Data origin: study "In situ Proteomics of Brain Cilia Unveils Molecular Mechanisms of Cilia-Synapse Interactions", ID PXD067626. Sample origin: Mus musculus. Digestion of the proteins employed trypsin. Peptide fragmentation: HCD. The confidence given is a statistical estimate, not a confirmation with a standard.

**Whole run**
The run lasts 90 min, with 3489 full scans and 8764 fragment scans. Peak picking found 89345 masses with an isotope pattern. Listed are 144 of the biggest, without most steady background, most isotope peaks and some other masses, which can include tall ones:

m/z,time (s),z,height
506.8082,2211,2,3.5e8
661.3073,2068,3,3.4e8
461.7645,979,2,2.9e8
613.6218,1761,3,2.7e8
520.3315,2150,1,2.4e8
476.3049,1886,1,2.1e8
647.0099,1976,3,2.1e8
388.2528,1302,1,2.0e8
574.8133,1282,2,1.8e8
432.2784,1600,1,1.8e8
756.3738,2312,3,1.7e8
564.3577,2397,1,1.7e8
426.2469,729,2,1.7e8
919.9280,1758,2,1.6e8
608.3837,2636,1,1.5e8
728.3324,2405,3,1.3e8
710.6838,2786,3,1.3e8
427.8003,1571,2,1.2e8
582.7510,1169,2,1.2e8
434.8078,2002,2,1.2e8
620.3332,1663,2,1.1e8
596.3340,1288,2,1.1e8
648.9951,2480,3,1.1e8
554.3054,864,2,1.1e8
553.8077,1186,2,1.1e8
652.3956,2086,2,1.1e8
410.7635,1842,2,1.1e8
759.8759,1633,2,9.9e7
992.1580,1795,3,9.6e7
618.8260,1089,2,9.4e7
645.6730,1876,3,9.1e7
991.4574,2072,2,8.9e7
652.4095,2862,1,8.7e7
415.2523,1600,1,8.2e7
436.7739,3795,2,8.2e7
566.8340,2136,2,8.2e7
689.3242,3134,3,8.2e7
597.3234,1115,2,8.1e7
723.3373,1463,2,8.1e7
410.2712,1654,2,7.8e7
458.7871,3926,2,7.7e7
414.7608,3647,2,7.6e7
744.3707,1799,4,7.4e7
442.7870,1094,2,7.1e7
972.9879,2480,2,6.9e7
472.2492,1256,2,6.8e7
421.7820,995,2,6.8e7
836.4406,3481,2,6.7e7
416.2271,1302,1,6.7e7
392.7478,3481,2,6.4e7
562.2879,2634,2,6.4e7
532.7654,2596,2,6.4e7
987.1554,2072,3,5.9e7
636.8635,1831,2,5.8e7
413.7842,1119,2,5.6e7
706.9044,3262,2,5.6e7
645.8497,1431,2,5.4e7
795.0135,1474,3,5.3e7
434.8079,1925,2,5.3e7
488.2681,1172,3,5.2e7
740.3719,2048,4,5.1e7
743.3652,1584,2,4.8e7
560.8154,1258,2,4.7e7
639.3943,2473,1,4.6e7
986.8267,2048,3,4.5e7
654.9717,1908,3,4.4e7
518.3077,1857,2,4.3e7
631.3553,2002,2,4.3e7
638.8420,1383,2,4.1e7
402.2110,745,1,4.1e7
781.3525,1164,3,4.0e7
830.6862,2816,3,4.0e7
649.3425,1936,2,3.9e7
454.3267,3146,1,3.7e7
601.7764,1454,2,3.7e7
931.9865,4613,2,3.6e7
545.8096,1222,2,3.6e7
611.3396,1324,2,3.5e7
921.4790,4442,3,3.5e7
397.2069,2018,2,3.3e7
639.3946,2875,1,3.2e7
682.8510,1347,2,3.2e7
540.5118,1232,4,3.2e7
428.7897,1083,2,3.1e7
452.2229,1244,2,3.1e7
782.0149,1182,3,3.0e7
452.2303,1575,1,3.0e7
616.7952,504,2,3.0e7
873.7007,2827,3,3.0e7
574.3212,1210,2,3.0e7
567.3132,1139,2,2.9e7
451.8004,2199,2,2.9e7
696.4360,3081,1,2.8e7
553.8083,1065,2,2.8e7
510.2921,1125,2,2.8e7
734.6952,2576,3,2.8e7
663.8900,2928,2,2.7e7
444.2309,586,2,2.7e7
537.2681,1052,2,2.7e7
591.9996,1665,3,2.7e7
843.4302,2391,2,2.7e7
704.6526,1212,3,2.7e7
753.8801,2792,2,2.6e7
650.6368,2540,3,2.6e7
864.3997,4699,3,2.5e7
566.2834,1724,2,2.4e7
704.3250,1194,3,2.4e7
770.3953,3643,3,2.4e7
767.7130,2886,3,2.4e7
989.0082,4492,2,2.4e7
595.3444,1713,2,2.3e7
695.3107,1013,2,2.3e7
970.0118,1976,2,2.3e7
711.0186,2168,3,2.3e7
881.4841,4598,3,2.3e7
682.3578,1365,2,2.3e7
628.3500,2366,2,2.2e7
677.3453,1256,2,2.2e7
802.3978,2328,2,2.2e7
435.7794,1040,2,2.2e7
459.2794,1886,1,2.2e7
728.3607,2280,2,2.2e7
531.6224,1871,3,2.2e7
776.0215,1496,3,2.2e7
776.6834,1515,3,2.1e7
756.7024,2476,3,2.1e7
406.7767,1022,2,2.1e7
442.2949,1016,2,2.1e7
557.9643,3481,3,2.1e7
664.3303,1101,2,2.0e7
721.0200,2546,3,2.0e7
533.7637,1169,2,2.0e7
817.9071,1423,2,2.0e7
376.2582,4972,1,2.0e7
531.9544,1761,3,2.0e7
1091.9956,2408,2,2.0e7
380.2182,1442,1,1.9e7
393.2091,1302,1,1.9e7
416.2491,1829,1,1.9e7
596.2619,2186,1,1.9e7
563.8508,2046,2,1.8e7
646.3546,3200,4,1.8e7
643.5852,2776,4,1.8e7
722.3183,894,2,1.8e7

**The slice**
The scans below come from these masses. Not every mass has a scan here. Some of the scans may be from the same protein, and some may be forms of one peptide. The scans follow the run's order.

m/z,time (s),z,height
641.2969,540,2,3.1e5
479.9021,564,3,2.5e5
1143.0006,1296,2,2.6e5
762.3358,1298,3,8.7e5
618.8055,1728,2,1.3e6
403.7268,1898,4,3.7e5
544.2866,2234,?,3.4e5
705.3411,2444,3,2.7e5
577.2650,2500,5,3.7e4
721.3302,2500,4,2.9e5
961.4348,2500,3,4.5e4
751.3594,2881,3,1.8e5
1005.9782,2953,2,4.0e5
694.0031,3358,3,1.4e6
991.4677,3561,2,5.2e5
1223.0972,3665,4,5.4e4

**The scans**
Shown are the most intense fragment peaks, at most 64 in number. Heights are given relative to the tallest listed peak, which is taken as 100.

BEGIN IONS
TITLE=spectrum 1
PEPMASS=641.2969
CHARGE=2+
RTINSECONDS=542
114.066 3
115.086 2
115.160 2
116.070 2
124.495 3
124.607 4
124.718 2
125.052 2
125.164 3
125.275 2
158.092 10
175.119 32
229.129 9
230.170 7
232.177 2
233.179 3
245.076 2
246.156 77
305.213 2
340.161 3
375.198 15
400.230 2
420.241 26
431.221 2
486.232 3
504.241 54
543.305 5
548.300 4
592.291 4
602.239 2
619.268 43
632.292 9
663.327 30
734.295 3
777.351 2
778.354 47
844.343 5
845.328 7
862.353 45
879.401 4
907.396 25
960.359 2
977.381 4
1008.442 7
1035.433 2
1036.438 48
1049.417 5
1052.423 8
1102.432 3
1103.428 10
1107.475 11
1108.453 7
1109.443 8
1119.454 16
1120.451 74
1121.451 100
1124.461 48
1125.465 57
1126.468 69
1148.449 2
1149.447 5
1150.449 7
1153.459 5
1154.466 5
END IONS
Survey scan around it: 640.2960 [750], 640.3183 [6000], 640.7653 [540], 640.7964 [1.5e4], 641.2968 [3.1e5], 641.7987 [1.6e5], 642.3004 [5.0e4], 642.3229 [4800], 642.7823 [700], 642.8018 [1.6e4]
Ranking:
* [TMTpro]-DQDDEEAR: high
Protein: Sodium/calcium exchanger 1 (Slc8a1, P70414)
Peaks accounted for: 246.156 is y2 | 504.241 is y4 | 1036.438 is b6 | 778.354 is b4 | 862.353 is y7 | 619.268 is y5 | 175.119 is y1 | 663.327 is b3 | 420.241 is b1 | 907.396 is b5 | 375.198 is y3 | 1107.475 is b7 | 158.092 is y1-NH3 | 229.129 is y2-NH3 | 632.292 is p-H2O++ | 1008.442 is a6 | 845.328 is y7-NH3 | 844.343 is y7-H2O | 879.401 is a5 | 548.300 is b2 | 734.295 is y6 | 486.232 is y4-H2O | 245.076 is int. DE | 305.213 is tag ion | 602.239 is y5-NH3

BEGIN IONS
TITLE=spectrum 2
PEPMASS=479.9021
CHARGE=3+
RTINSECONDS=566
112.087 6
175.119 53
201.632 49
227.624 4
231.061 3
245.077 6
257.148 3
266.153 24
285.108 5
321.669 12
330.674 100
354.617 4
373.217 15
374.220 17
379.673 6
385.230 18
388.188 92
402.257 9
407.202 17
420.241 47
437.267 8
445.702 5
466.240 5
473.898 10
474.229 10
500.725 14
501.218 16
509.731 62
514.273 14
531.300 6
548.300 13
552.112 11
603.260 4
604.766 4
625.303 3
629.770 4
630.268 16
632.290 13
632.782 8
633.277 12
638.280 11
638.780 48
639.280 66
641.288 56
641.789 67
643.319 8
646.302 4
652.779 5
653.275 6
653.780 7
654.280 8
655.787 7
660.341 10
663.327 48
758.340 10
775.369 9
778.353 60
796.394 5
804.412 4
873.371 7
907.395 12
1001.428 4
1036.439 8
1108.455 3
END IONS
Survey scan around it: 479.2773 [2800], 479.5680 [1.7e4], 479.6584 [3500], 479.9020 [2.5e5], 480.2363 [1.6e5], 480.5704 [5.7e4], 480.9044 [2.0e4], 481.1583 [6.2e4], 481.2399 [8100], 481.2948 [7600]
Against scan 1, the neutral mass is about 156.11 Da heavier. The peaks in common include that scan's b1, b2, b3, b4, b5, b6 and y1. Shifted by that mass: that scan's y2 to 402.257 (y3 here), y3 to 531.300 (y4 here), y4 to 660.341 (y5 here), y5 to 775.369 (y6 here).
Ranking:
* [TMTpro]-DQDDEEARR: high
Protein: Sodium/calcium exchanger 1 (Slc8a1, P70414)
Peaks accounted for: 330.674 is y5++ | 388.188 is y6++ | 509.731 is y8++ | 778.353 is b4 | 175.119 is y1 | 201.632 is y3++ | 663.327 is b3 | 420.241 is b1 | 266.153 is y4++ | 385.230 is y3-NH3 | 501.218 is y8-NH3++ | 500.725 is y8-H2O++ | 514.273 is y4-NH3 | 548.300 is b2 | 632.290 is b8++ | 321.669 is y5-H2O++ | 907.395 is b5 | 660.341 is y5 | 474.229 is p-NH3+++ | 473.898 is p-H2O+++ | 758.340 is y6-NH3 | 402.257 is y3 | 775.369 is y6 | 1036.439 is b6 | 643.319 is y5-NH3 | 873.371 is y7-NH3 | 112.087 is Imm-R-NH3 | 379.673 is y6-NH3++ | 531.300 is y4 | 245.077 is int. DE | 445.702 is y7++ | 1001.428 is y8-NH3 | 646.302 is b3-NH3 | 257.148 is y4-H2O++ | 231.061 is int. DD

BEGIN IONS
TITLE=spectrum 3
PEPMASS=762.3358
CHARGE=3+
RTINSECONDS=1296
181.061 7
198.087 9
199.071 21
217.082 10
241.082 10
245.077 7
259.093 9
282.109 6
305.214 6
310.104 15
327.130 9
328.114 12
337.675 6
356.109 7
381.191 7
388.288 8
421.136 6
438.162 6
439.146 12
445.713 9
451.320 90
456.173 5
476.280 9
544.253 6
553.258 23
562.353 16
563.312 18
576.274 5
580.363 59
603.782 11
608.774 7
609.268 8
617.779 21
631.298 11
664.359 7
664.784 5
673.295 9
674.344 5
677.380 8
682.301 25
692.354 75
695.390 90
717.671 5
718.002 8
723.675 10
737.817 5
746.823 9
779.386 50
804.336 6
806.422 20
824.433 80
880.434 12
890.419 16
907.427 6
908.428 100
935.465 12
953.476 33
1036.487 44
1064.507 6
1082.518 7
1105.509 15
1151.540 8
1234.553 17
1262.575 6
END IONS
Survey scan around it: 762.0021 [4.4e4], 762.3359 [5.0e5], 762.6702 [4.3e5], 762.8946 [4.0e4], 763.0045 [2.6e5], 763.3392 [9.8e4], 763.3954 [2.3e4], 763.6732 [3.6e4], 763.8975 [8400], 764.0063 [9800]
Ranking:
* [TMTpro]-GGGSESEQS[Phospho]EEEDEK[TMTpro]: high
Protein: AP-3 complex subunit beta-2 (Ap3b2, Q9JME5)
Peaks accounted for: 908.428 is b7 | 451.320 is y1 | 695.390 is y3 | 824.433 is y4 | 692.354 is b5 | 580.363 is y2 | 779.386 is b6 | 1036.487 is b8 | 953.476 is y5 | 199.071 is int. SE-H2O | 806.422 is y4-H2O | 563.312 is b4 | 1234.553 is b10-H3PO4 | 890.419 is b7-H2O | 562.353 is y2-H2O | 1105.509 is b9-H3PO4 | 880.434 is a7 | 935.465 is y5-H2O | 241.082 is int. EE-H2O | 217.082 is int. SE | 476.280 is b3 | 259.093 is int. EE | 1151.540 is y7-H3PO4 | 677.380 is y3-H2O | 245.077 is int. ED | 1082.518 is y6 | 664.359 is a5 | 305.214 is tag ion | 1064.507 is y6-H2O | 576.274 is y7-H3PO4++ | 674.344 is b5-H2O

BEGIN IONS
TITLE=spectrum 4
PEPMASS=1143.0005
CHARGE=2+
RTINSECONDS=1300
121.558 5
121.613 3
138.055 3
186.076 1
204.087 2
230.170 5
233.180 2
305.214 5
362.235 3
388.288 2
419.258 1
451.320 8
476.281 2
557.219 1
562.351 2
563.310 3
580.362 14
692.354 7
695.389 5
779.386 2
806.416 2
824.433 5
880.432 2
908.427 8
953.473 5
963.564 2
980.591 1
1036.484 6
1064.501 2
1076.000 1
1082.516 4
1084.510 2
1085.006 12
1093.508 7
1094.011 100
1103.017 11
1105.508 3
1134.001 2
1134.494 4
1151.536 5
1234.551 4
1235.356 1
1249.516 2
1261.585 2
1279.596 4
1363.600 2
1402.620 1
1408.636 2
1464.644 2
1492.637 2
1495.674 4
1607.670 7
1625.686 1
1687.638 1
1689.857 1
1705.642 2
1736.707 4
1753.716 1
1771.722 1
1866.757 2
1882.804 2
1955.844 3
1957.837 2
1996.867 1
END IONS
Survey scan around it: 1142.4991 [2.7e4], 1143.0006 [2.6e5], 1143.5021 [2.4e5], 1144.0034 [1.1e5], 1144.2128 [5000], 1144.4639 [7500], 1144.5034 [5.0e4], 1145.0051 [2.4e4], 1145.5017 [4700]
Same neutral mass as scan 3, at another charge and at about the same time. Recurring here: scan 3's b7, b8, y1, y2, y3, y4, y5 and y6.
Ranking:
* [TMTpro]-GGGSESEQS[Phospho]EEEDEK[TMTpro]: high
Protein: AP-3 complex subunit beta-2 (Ap3b2, Q9JME5)
Peaks accounted for: 1094.011 is p-H3PO4++ | 580.362 is y2 | 451.320 is y1 | 908.427 is b7 | 1607.670 is b13-H3PO4 | 692.354 is b5 | 1036.484 is b8 | 695.389 is y3 | 305.214 is tag ion | 953.473 is y5 | 824.433 is y4 | 1151.536 is y7-H3PO4 | 1279.596 is y8-H3PO4 | 1495.674 is y10-H3PO4 | 1082.516 is y6 | 1234.551 is b10-H3PO4 | 1134.494 is p-NH3++ | 1736.707 is b14-H3PO4 | 362.235 is b1 | 1105.508 is b9-H3PO4 | 563.310 is b4 | 1492.637 is b12-H3PO4 | 779.386 is b6 | 1705.642 is b13 | 1064.501 is y6-H2O | 1134.001 is p-H2O++ | 880.432 is a7 | 562.351 is y2-H2O | 1249.516 is y7 | 806.416 is y4-H2O | 1408.636 is y9-H3PO4 | 1363.600 is b11-H3PO4 | 476.281 is b3 | 1866.757 is y13 | 419.258 is b2 | 1687.638 is b13-H2O

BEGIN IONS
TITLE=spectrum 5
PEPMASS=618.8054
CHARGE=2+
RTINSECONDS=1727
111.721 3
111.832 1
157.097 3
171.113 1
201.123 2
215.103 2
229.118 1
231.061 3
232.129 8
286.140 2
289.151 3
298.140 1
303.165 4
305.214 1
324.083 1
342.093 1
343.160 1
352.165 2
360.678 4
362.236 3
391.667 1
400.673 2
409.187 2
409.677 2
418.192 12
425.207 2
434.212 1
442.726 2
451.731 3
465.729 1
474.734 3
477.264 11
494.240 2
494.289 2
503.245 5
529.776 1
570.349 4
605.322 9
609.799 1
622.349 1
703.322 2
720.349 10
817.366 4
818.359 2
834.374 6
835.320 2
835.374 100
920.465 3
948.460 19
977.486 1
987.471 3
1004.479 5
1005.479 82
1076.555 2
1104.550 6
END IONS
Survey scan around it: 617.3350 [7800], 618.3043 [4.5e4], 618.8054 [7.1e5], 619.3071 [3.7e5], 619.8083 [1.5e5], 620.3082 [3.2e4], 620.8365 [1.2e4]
Ranking:
* [TMTpro]-GDQDDLGVN: high
Protein: Chondroitin sulfate proteoglycan 5 (Cspg5, Q71M36)
Peaks accounted for: 835.374 is b5 | 1005.479 is b7 | 948.460 is b6 | 477.264 is b2 | 720.349 is b4 | 605.322 is b3 | 232.129 is y2 | 1104.550 is b8 | 817.366 is b5-H2O | 362.236 is b1 | 987.471 is b7-H2O | 231.061 is int. DD | 920.465 is a6 | 289.151 is y3 | 157.097 is int. GV | 215.103 is y2-NH3 | 1076.555 is a8 | 286.140 is int. DLG | 703.322 is b4-NH3 | 201.123 is int. DL-CO | 977.486 is a7 | 171.113 is int. LG | 229.118 is int. DL | 609.799 is p-H2O++ | 305.214 is tag ion

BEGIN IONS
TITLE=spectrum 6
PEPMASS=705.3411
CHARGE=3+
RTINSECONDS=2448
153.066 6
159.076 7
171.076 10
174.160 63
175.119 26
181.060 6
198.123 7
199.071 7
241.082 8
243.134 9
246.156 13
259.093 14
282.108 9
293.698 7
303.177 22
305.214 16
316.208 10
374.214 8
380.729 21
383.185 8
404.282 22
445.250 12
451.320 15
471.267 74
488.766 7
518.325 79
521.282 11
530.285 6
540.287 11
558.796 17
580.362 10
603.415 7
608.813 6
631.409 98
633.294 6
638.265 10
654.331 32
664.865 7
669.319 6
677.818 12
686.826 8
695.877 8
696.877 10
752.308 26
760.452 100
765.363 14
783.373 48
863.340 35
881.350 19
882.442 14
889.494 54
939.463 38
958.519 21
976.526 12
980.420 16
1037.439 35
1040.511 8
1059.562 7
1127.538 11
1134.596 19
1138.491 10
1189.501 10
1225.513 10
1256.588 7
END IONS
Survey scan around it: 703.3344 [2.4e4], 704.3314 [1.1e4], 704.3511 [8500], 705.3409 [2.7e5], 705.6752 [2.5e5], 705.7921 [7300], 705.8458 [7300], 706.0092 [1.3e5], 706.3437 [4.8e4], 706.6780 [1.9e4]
Ranking:
* [TMTpro]-VNLEESTGVENS[Phospho]PAGAR: high
Protein: Sec1 family domain-containing protein 1 (Scfd1, Q8BRF7)
Peaks accounted for: 760.452 is b4 | 631.409 is b3 | 518.325 is b2 | 471.267 is y5 | 889.494 is b5 | 783.373 is y8-H3PO4 | 939.463 is y10-H3PO4 | 1037.439 is y10 | 863.340 is y8-H2O | 654.331 is y7-H3PO4 | 752.308 is y7 | 175.119 is y1 | 404.282 is b1 | 303.177 is y3 | 958.519 is b6-H2O | 881.350 is y8 | 1134.596 is b8 | 305.214 is tag ion | 980.420 is y9 | 882.442 is y9-H3PO4 | 259.093 is int. EE | 246.156 is y2 | 976.526 is b6 | 540.287 is y6-H3PO4 | 1127.538 is y12-H3PO4 | 638.265 is y6 | 1138.491 is y11 | 1225.513 is y12 | 243.134 is int. LE | 241.082 is int. EE-H2O | 1040.511 is y11-H3PO4 | 374.214 is y4 | 603.415 is a3 | 159.076 is int. TG | 1256.588 is y13-H3PO4 | 1059.562 is b7-H2O

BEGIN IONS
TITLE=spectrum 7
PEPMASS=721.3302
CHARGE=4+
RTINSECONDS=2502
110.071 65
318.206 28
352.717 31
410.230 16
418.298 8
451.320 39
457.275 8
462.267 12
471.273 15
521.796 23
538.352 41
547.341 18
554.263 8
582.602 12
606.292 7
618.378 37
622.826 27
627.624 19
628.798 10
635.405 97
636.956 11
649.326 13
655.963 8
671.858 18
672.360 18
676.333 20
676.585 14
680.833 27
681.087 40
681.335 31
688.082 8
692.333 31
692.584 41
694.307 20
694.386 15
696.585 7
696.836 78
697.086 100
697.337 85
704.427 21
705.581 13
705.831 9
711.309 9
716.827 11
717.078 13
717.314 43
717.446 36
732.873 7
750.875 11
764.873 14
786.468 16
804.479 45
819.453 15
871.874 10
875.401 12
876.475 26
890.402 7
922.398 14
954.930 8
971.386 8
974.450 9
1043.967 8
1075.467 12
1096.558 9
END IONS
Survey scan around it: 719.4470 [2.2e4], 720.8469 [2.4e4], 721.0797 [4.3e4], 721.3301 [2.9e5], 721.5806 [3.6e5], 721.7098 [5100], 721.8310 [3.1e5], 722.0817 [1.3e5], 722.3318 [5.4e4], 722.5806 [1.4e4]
Ranking:
* [TMTpro]-LEAVSHTSDM[Oxidation]HC[Carbamidomethyl]GYGDS[Phospho]PSK[TMTpro]: fairly high
Protein: Adenylyl cyclase-associated protein 1 (Cap1, P40124)
Peaks accounted for: 697.086 is p-H3PO4++++ 13C | 635.405 is y3 | 697.337 is p-H3PO4++++ 13C2 | 696.836 is p-H3PO4++++ | 110.071 is Imm-H | 804.479 is b5 | 538.352 is y2 | 451.320 is y1 | 618.378 is b3 | 717.446 is b4 | 352.717 is y4-H3PO4++ | 318.206 is y3++ | 622.826 is b9++ | 876.475 is y6-H3PO4 | 521.796 is b7++ | 704.427 is y4-H3PO4 | 694.307 is b16+++ | 547.341 is b2 | 410.230 is y5-H3PO4++ | 786.468 is b5-H2O | 471.273 is b6++ | 819.453 is y5-H3PO4 | 764.873 is b11++ | 922.398 is y14-H3PO4++ | 717.078 is p-NH3++++ | 582.602 is b13+++ | 462.267 is b6-H2O++ | 1075.467 is b17-H3PO4++ | 636.956 is b14+++ | 716.827 is p-H2O++++ | 628.798 is y9-H3PO4++ | 871.874 is y13-H3PO4++ | 974.450 is y6 | 1096.558 is y8-H3PO4 | 954.930 is b14++ | 418.298 is b1 | 971.386 is y14++ | 655.963 is b15+++

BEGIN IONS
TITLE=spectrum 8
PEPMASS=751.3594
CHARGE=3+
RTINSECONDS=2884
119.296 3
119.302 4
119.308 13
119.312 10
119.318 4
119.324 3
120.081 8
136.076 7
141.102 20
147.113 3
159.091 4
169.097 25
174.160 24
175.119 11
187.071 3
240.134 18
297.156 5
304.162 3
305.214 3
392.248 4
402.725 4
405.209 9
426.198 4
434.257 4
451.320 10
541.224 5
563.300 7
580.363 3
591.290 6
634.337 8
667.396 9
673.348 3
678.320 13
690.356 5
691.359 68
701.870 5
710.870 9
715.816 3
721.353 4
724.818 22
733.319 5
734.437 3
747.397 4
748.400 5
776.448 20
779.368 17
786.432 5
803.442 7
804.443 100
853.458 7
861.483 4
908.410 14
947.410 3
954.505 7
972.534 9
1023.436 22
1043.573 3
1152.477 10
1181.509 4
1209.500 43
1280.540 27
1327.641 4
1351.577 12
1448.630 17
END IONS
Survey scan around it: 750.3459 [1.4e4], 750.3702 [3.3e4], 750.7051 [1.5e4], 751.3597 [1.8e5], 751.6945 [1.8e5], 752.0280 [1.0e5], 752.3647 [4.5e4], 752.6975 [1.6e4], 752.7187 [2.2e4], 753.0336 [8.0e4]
Ranking:
* [TMTpro]-EEAGLPAAGEDETSWTER: high
Protein: Chondroitin sulfate proteoglycan 5 (Cspg5, Q71M36)
Peaks accounted for: 804.443 is b5 | 691.359 is b4 | 1209.500 is y10 | 1280.540 is y11 | 169.097 is int. PA | 1023.436 is y8 | 724.818 is y13++ | 776.448 is a5 | 141.102 is int. PA-CO | 240.134 is int. PAA | 1448.630 is y13 | 779.368 is y6 | 908.410 is y7 | 678.320 is y5 | 1351.577 is y12 | 175.119 is y1 | 1152.477 is y9 | 972.534 is b7 | 405.209 is y3 | 634.337 is b3 | 563.300 is b2 | 591.290 is y4 | 786.432 is b5-H2O | 297.156 is int. PAAG | 541.224 is int. PAAGED | 426.198 is int. PAAGE | 159.091 is Imm-W | 434.257 is b1 | 305.214 is tag ion | 304.162 is y2 | 673.348 is b4-H2O | 1043.573 is b8 | 715.816 is y13-H2O++ | 187.071 is int. GE

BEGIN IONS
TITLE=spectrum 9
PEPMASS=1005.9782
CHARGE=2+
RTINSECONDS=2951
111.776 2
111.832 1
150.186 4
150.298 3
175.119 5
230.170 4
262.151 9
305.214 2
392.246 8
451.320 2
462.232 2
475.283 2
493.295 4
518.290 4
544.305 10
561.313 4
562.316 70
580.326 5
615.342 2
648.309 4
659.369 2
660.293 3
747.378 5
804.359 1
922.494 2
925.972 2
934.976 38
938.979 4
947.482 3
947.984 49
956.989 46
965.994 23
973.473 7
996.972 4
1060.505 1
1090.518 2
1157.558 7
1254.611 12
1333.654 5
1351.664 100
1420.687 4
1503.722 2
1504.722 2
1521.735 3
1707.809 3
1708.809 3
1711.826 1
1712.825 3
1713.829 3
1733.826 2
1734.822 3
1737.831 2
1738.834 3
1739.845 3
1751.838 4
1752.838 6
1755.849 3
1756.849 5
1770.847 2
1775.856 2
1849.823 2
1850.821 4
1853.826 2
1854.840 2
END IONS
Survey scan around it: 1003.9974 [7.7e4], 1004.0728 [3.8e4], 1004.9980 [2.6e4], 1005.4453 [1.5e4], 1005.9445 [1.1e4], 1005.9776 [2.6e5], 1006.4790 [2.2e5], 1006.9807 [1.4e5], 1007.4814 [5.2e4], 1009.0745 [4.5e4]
Ranking: not identified

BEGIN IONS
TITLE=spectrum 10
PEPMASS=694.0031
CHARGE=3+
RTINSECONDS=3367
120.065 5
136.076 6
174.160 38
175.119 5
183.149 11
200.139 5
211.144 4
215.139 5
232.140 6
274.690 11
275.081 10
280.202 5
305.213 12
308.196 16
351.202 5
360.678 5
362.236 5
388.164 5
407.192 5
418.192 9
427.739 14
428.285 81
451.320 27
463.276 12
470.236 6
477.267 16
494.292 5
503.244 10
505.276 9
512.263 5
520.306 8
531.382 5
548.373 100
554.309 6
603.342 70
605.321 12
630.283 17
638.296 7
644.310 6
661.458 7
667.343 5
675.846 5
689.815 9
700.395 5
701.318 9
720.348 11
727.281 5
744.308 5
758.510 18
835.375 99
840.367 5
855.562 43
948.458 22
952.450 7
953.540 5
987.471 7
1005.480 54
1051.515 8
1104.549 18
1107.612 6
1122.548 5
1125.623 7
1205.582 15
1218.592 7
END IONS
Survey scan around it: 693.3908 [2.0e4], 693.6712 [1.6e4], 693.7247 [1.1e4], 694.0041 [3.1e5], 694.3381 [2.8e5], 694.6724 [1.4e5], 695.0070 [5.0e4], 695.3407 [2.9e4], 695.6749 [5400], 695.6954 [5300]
Relative to scan 5, this peptide measures about 843.39 Da heavier. Shared peaks include scan 5's b1, b2, b3, b4, b5, b6, b7 and b8.
Ranking:
* [TMTpro]-GDQDDLGVNC[Carbamidomethyl]LQNNLT: high
Protein: Chondroitin sulfate proteoglycan 5 (Cspg5, Q71M36)
Peaks accounted for: 835.375 is b5 | 1005.480 is b7 | 948.458 is b6 | 1104.549 is b8 | 477.267 is b2 | 605.321 is b3 | 305.213 is tag ion | 720.348 is b4 | 987.471 is b7-H2O | 1218.592 is b9 | 470.236 is int. LQNN | 120.065 is y1 | 215.139 is y2-H2O | 388.164 is int. NC[Carbamidomethyl]L | 362.236 is b1

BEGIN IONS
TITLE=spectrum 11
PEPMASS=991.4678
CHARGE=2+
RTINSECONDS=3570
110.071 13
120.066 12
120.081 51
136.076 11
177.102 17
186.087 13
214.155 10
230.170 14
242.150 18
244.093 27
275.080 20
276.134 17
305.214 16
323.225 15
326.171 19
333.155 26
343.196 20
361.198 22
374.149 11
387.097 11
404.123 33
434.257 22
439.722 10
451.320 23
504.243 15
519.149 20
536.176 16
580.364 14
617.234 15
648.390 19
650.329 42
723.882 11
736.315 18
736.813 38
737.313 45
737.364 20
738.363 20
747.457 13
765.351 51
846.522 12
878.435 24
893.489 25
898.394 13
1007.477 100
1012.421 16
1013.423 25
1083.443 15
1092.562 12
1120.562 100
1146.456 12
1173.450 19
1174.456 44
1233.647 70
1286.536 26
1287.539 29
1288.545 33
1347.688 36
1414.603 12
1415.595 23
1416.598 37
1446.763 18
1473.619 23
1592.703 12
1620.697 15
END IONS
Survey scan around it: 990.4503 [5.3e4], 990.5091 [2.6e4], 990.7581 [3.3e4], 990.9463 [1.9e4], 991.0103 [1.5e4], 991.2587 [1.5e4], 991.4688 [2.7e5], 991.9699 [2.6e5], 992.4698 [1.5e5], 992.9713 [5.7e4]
Ranking:
* [TMTpro]-GQC[Carbamidomethyl]DLELINVC[Carbamidomethyl]NEN: high
Protein: Clathrin heavy chain 1 (Cltc, Q68FD5)
Peaks accounted for: 1007.477 is b6 | 1120.562 is b7 | 1233.647 is b8 | 765.351 is b4 | 650.329 is b3 | 1347.688 is b9 | 404.123 is int. QC[Carbamidomethyl]D | 244.093 is y2-H2O | 878.435 is b5 | 519.149 is y4-NH3 | 1446.763 is b10 | 536.176 is y4 | 305.214 is tag ion | 617.234 is y5-H2O | 1620.697 is y13 | 1092.562 is a7 | 374.149 is int. NVC[Carbamidomethyl]

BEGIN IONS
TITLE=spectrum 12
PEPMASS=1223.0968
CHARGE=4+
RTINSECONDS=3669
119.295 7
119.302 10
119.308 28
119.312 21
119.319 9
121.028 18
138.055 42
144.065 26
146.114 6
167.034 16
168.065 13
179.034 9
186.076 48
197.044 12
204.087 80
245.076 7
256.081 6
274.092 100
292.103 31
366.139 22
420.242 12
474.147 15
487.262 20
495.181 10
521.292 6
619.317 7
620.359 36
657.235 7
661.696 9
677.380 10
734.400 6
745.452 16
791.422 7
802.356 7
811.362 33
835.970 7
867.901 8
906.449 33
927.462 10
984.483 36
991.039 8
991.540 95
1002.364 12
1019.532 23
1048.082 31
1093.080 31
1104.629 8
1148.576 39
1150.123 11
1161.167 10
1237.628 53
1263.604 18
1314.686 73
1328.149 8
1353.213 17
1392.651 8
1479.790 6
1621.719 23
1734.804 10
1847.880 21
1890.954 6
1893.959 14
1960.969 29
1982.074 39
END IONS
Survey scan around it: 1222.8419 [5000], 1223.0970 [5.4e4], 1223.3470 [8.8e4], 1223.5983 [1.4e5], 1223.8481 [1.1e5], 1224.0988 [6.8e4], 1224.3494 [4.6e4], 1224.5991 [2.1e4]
Ranking:
* [TMTpro]-DTVGGGDLEDENDLLLPSQK[TMTpro]PGVGPGTGQPTNR plus O-linked sugar of composition HexNAc1Hex1NeuAc2 (+947.323 Da), site not determined: fairly high
Protein: Chondroitin sulfate proteoglycan 5 (Cspg5, Q71M36)
Peaks accounted for: 274.092 is NeuAc-H2O | 991.540 is y17++ | 204.087 is HexNAc | 1314.686 is Y0+++ | 1237.628 is y13 | 186.076 is HexNAc-H2O | 138.055 is HexNAc fragment | 1148.576 is b9 | 1982.074 is y17 | 984.483 is y10 | 620.359 is b3 | 906.449 is b7 | 292.103 is NeuAc | 1048.082 is y18++ | 1960.969 is b16 | 144.065 is HexNAc fragment | 1621.719 is b13 | 1019.532 is b8 | 366.139 is HexHexNAc | 1847.880 is b15 | 487.262 is y4 | 1263.604 is b10 | 1353.213 is b20++ | 745.452 is int. PSQK[TMTpro] | 474.147 is int. DEND | 168.065 is HexNAc-2H2O | 420.242 is b1 | 927.462 is y9 | 1161.167 is y20++ | 1734.804 is b14 | 677.380 is b4 | 1392.651 is b11 | 1104.629 is y19++ | 245.076 is int. ED | 619.317 is y13++ | 791.422 is b6 | 657.235 is HexHexNAcNeuAc | 521.292 is b2 | 734.400 is b5 | 1479.790 is b23++

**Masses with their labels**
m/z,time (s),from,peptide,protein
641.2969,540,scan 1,[TMTpro]-DQDDEEAR,Slc8a1
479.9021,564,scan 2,[TMTpro]-DQDDEEARR,Slc8a1
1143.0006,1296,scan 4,[TMTpro]-GGGSESEQS[Phospho]EEEDEK[TMTpro],Ap3b2
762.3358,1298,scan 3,[TMTpro]-GGGSESEQS[Phospho]EEEDEK[TMTpro],Ap3b2
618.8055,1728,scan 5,[TMTpro]-GDQDDLGVN,Cspg5
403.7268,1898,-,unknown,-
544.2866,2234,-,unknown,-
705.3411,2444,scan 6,[TMTpro]-VNLEESTGVENS[Phospho]PAGAR,Scfd1
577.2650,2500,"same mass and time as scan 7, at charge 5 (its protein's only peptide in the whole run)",[TMTpro]-LEAVSHTSDM[Oxidation]HC[Carbamidomethyl]GYGDS[Phospho]PSK[TMTpro],Cap1 (rests on one peptide)
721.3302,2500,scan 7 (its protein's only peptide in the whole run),[TMTpro]-LEAVSHTSDM[Oxidation]HC[Carbamidomethyl]GYGDS[Phospho]PSK[TMTpro],Cap1 (rests on one peptide)
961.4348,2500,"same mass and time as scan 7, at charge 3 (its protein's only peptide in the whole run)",[TMTpro]-LEAVSHTSDM[Oxidation]HC[Carbamidomethyl]GYGDS[Phospho]PSK[TMTpro],Cap1 (rests on one peptide)
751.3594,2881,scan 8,[TMTpro]-EEAGLPAAGEDETSWTER,Cspg5
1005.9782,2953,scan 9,unknown,-
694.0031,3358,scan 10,[TMTpro]-GDQDDLGVNC[Carbamidomethyl]LQNNLT,Cspg5
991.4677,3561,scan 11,[TMTpro]-GQC[Carbamidomethyl]DLELINVC[Carbamidomethyl]NEN,Cltc
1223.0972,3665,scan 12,[TMTpro]-DTVGGGDLEDENDLLLPSQK[TMTpro]PGVGPGTGQPTNR with O-linked sugar of composition HexNAc1Hex1NeuAc2 (+947.323 Da) (unlocalised),Cspg5

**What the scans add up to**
- Scans 1 and 2: 2 peptides of Sodium/calcium exchanger 1 (Slc8a1, P70414). These scans cover residues 313-321 of its 970 residues.
- Scans 5, 8, 10 and 12: 4 peptides of Chondroitin sulfate proteoglycan 5 (Cspg5, Q71M36). These scans cover residues 61-78, 287-319 and 551-566 of its 566 residues.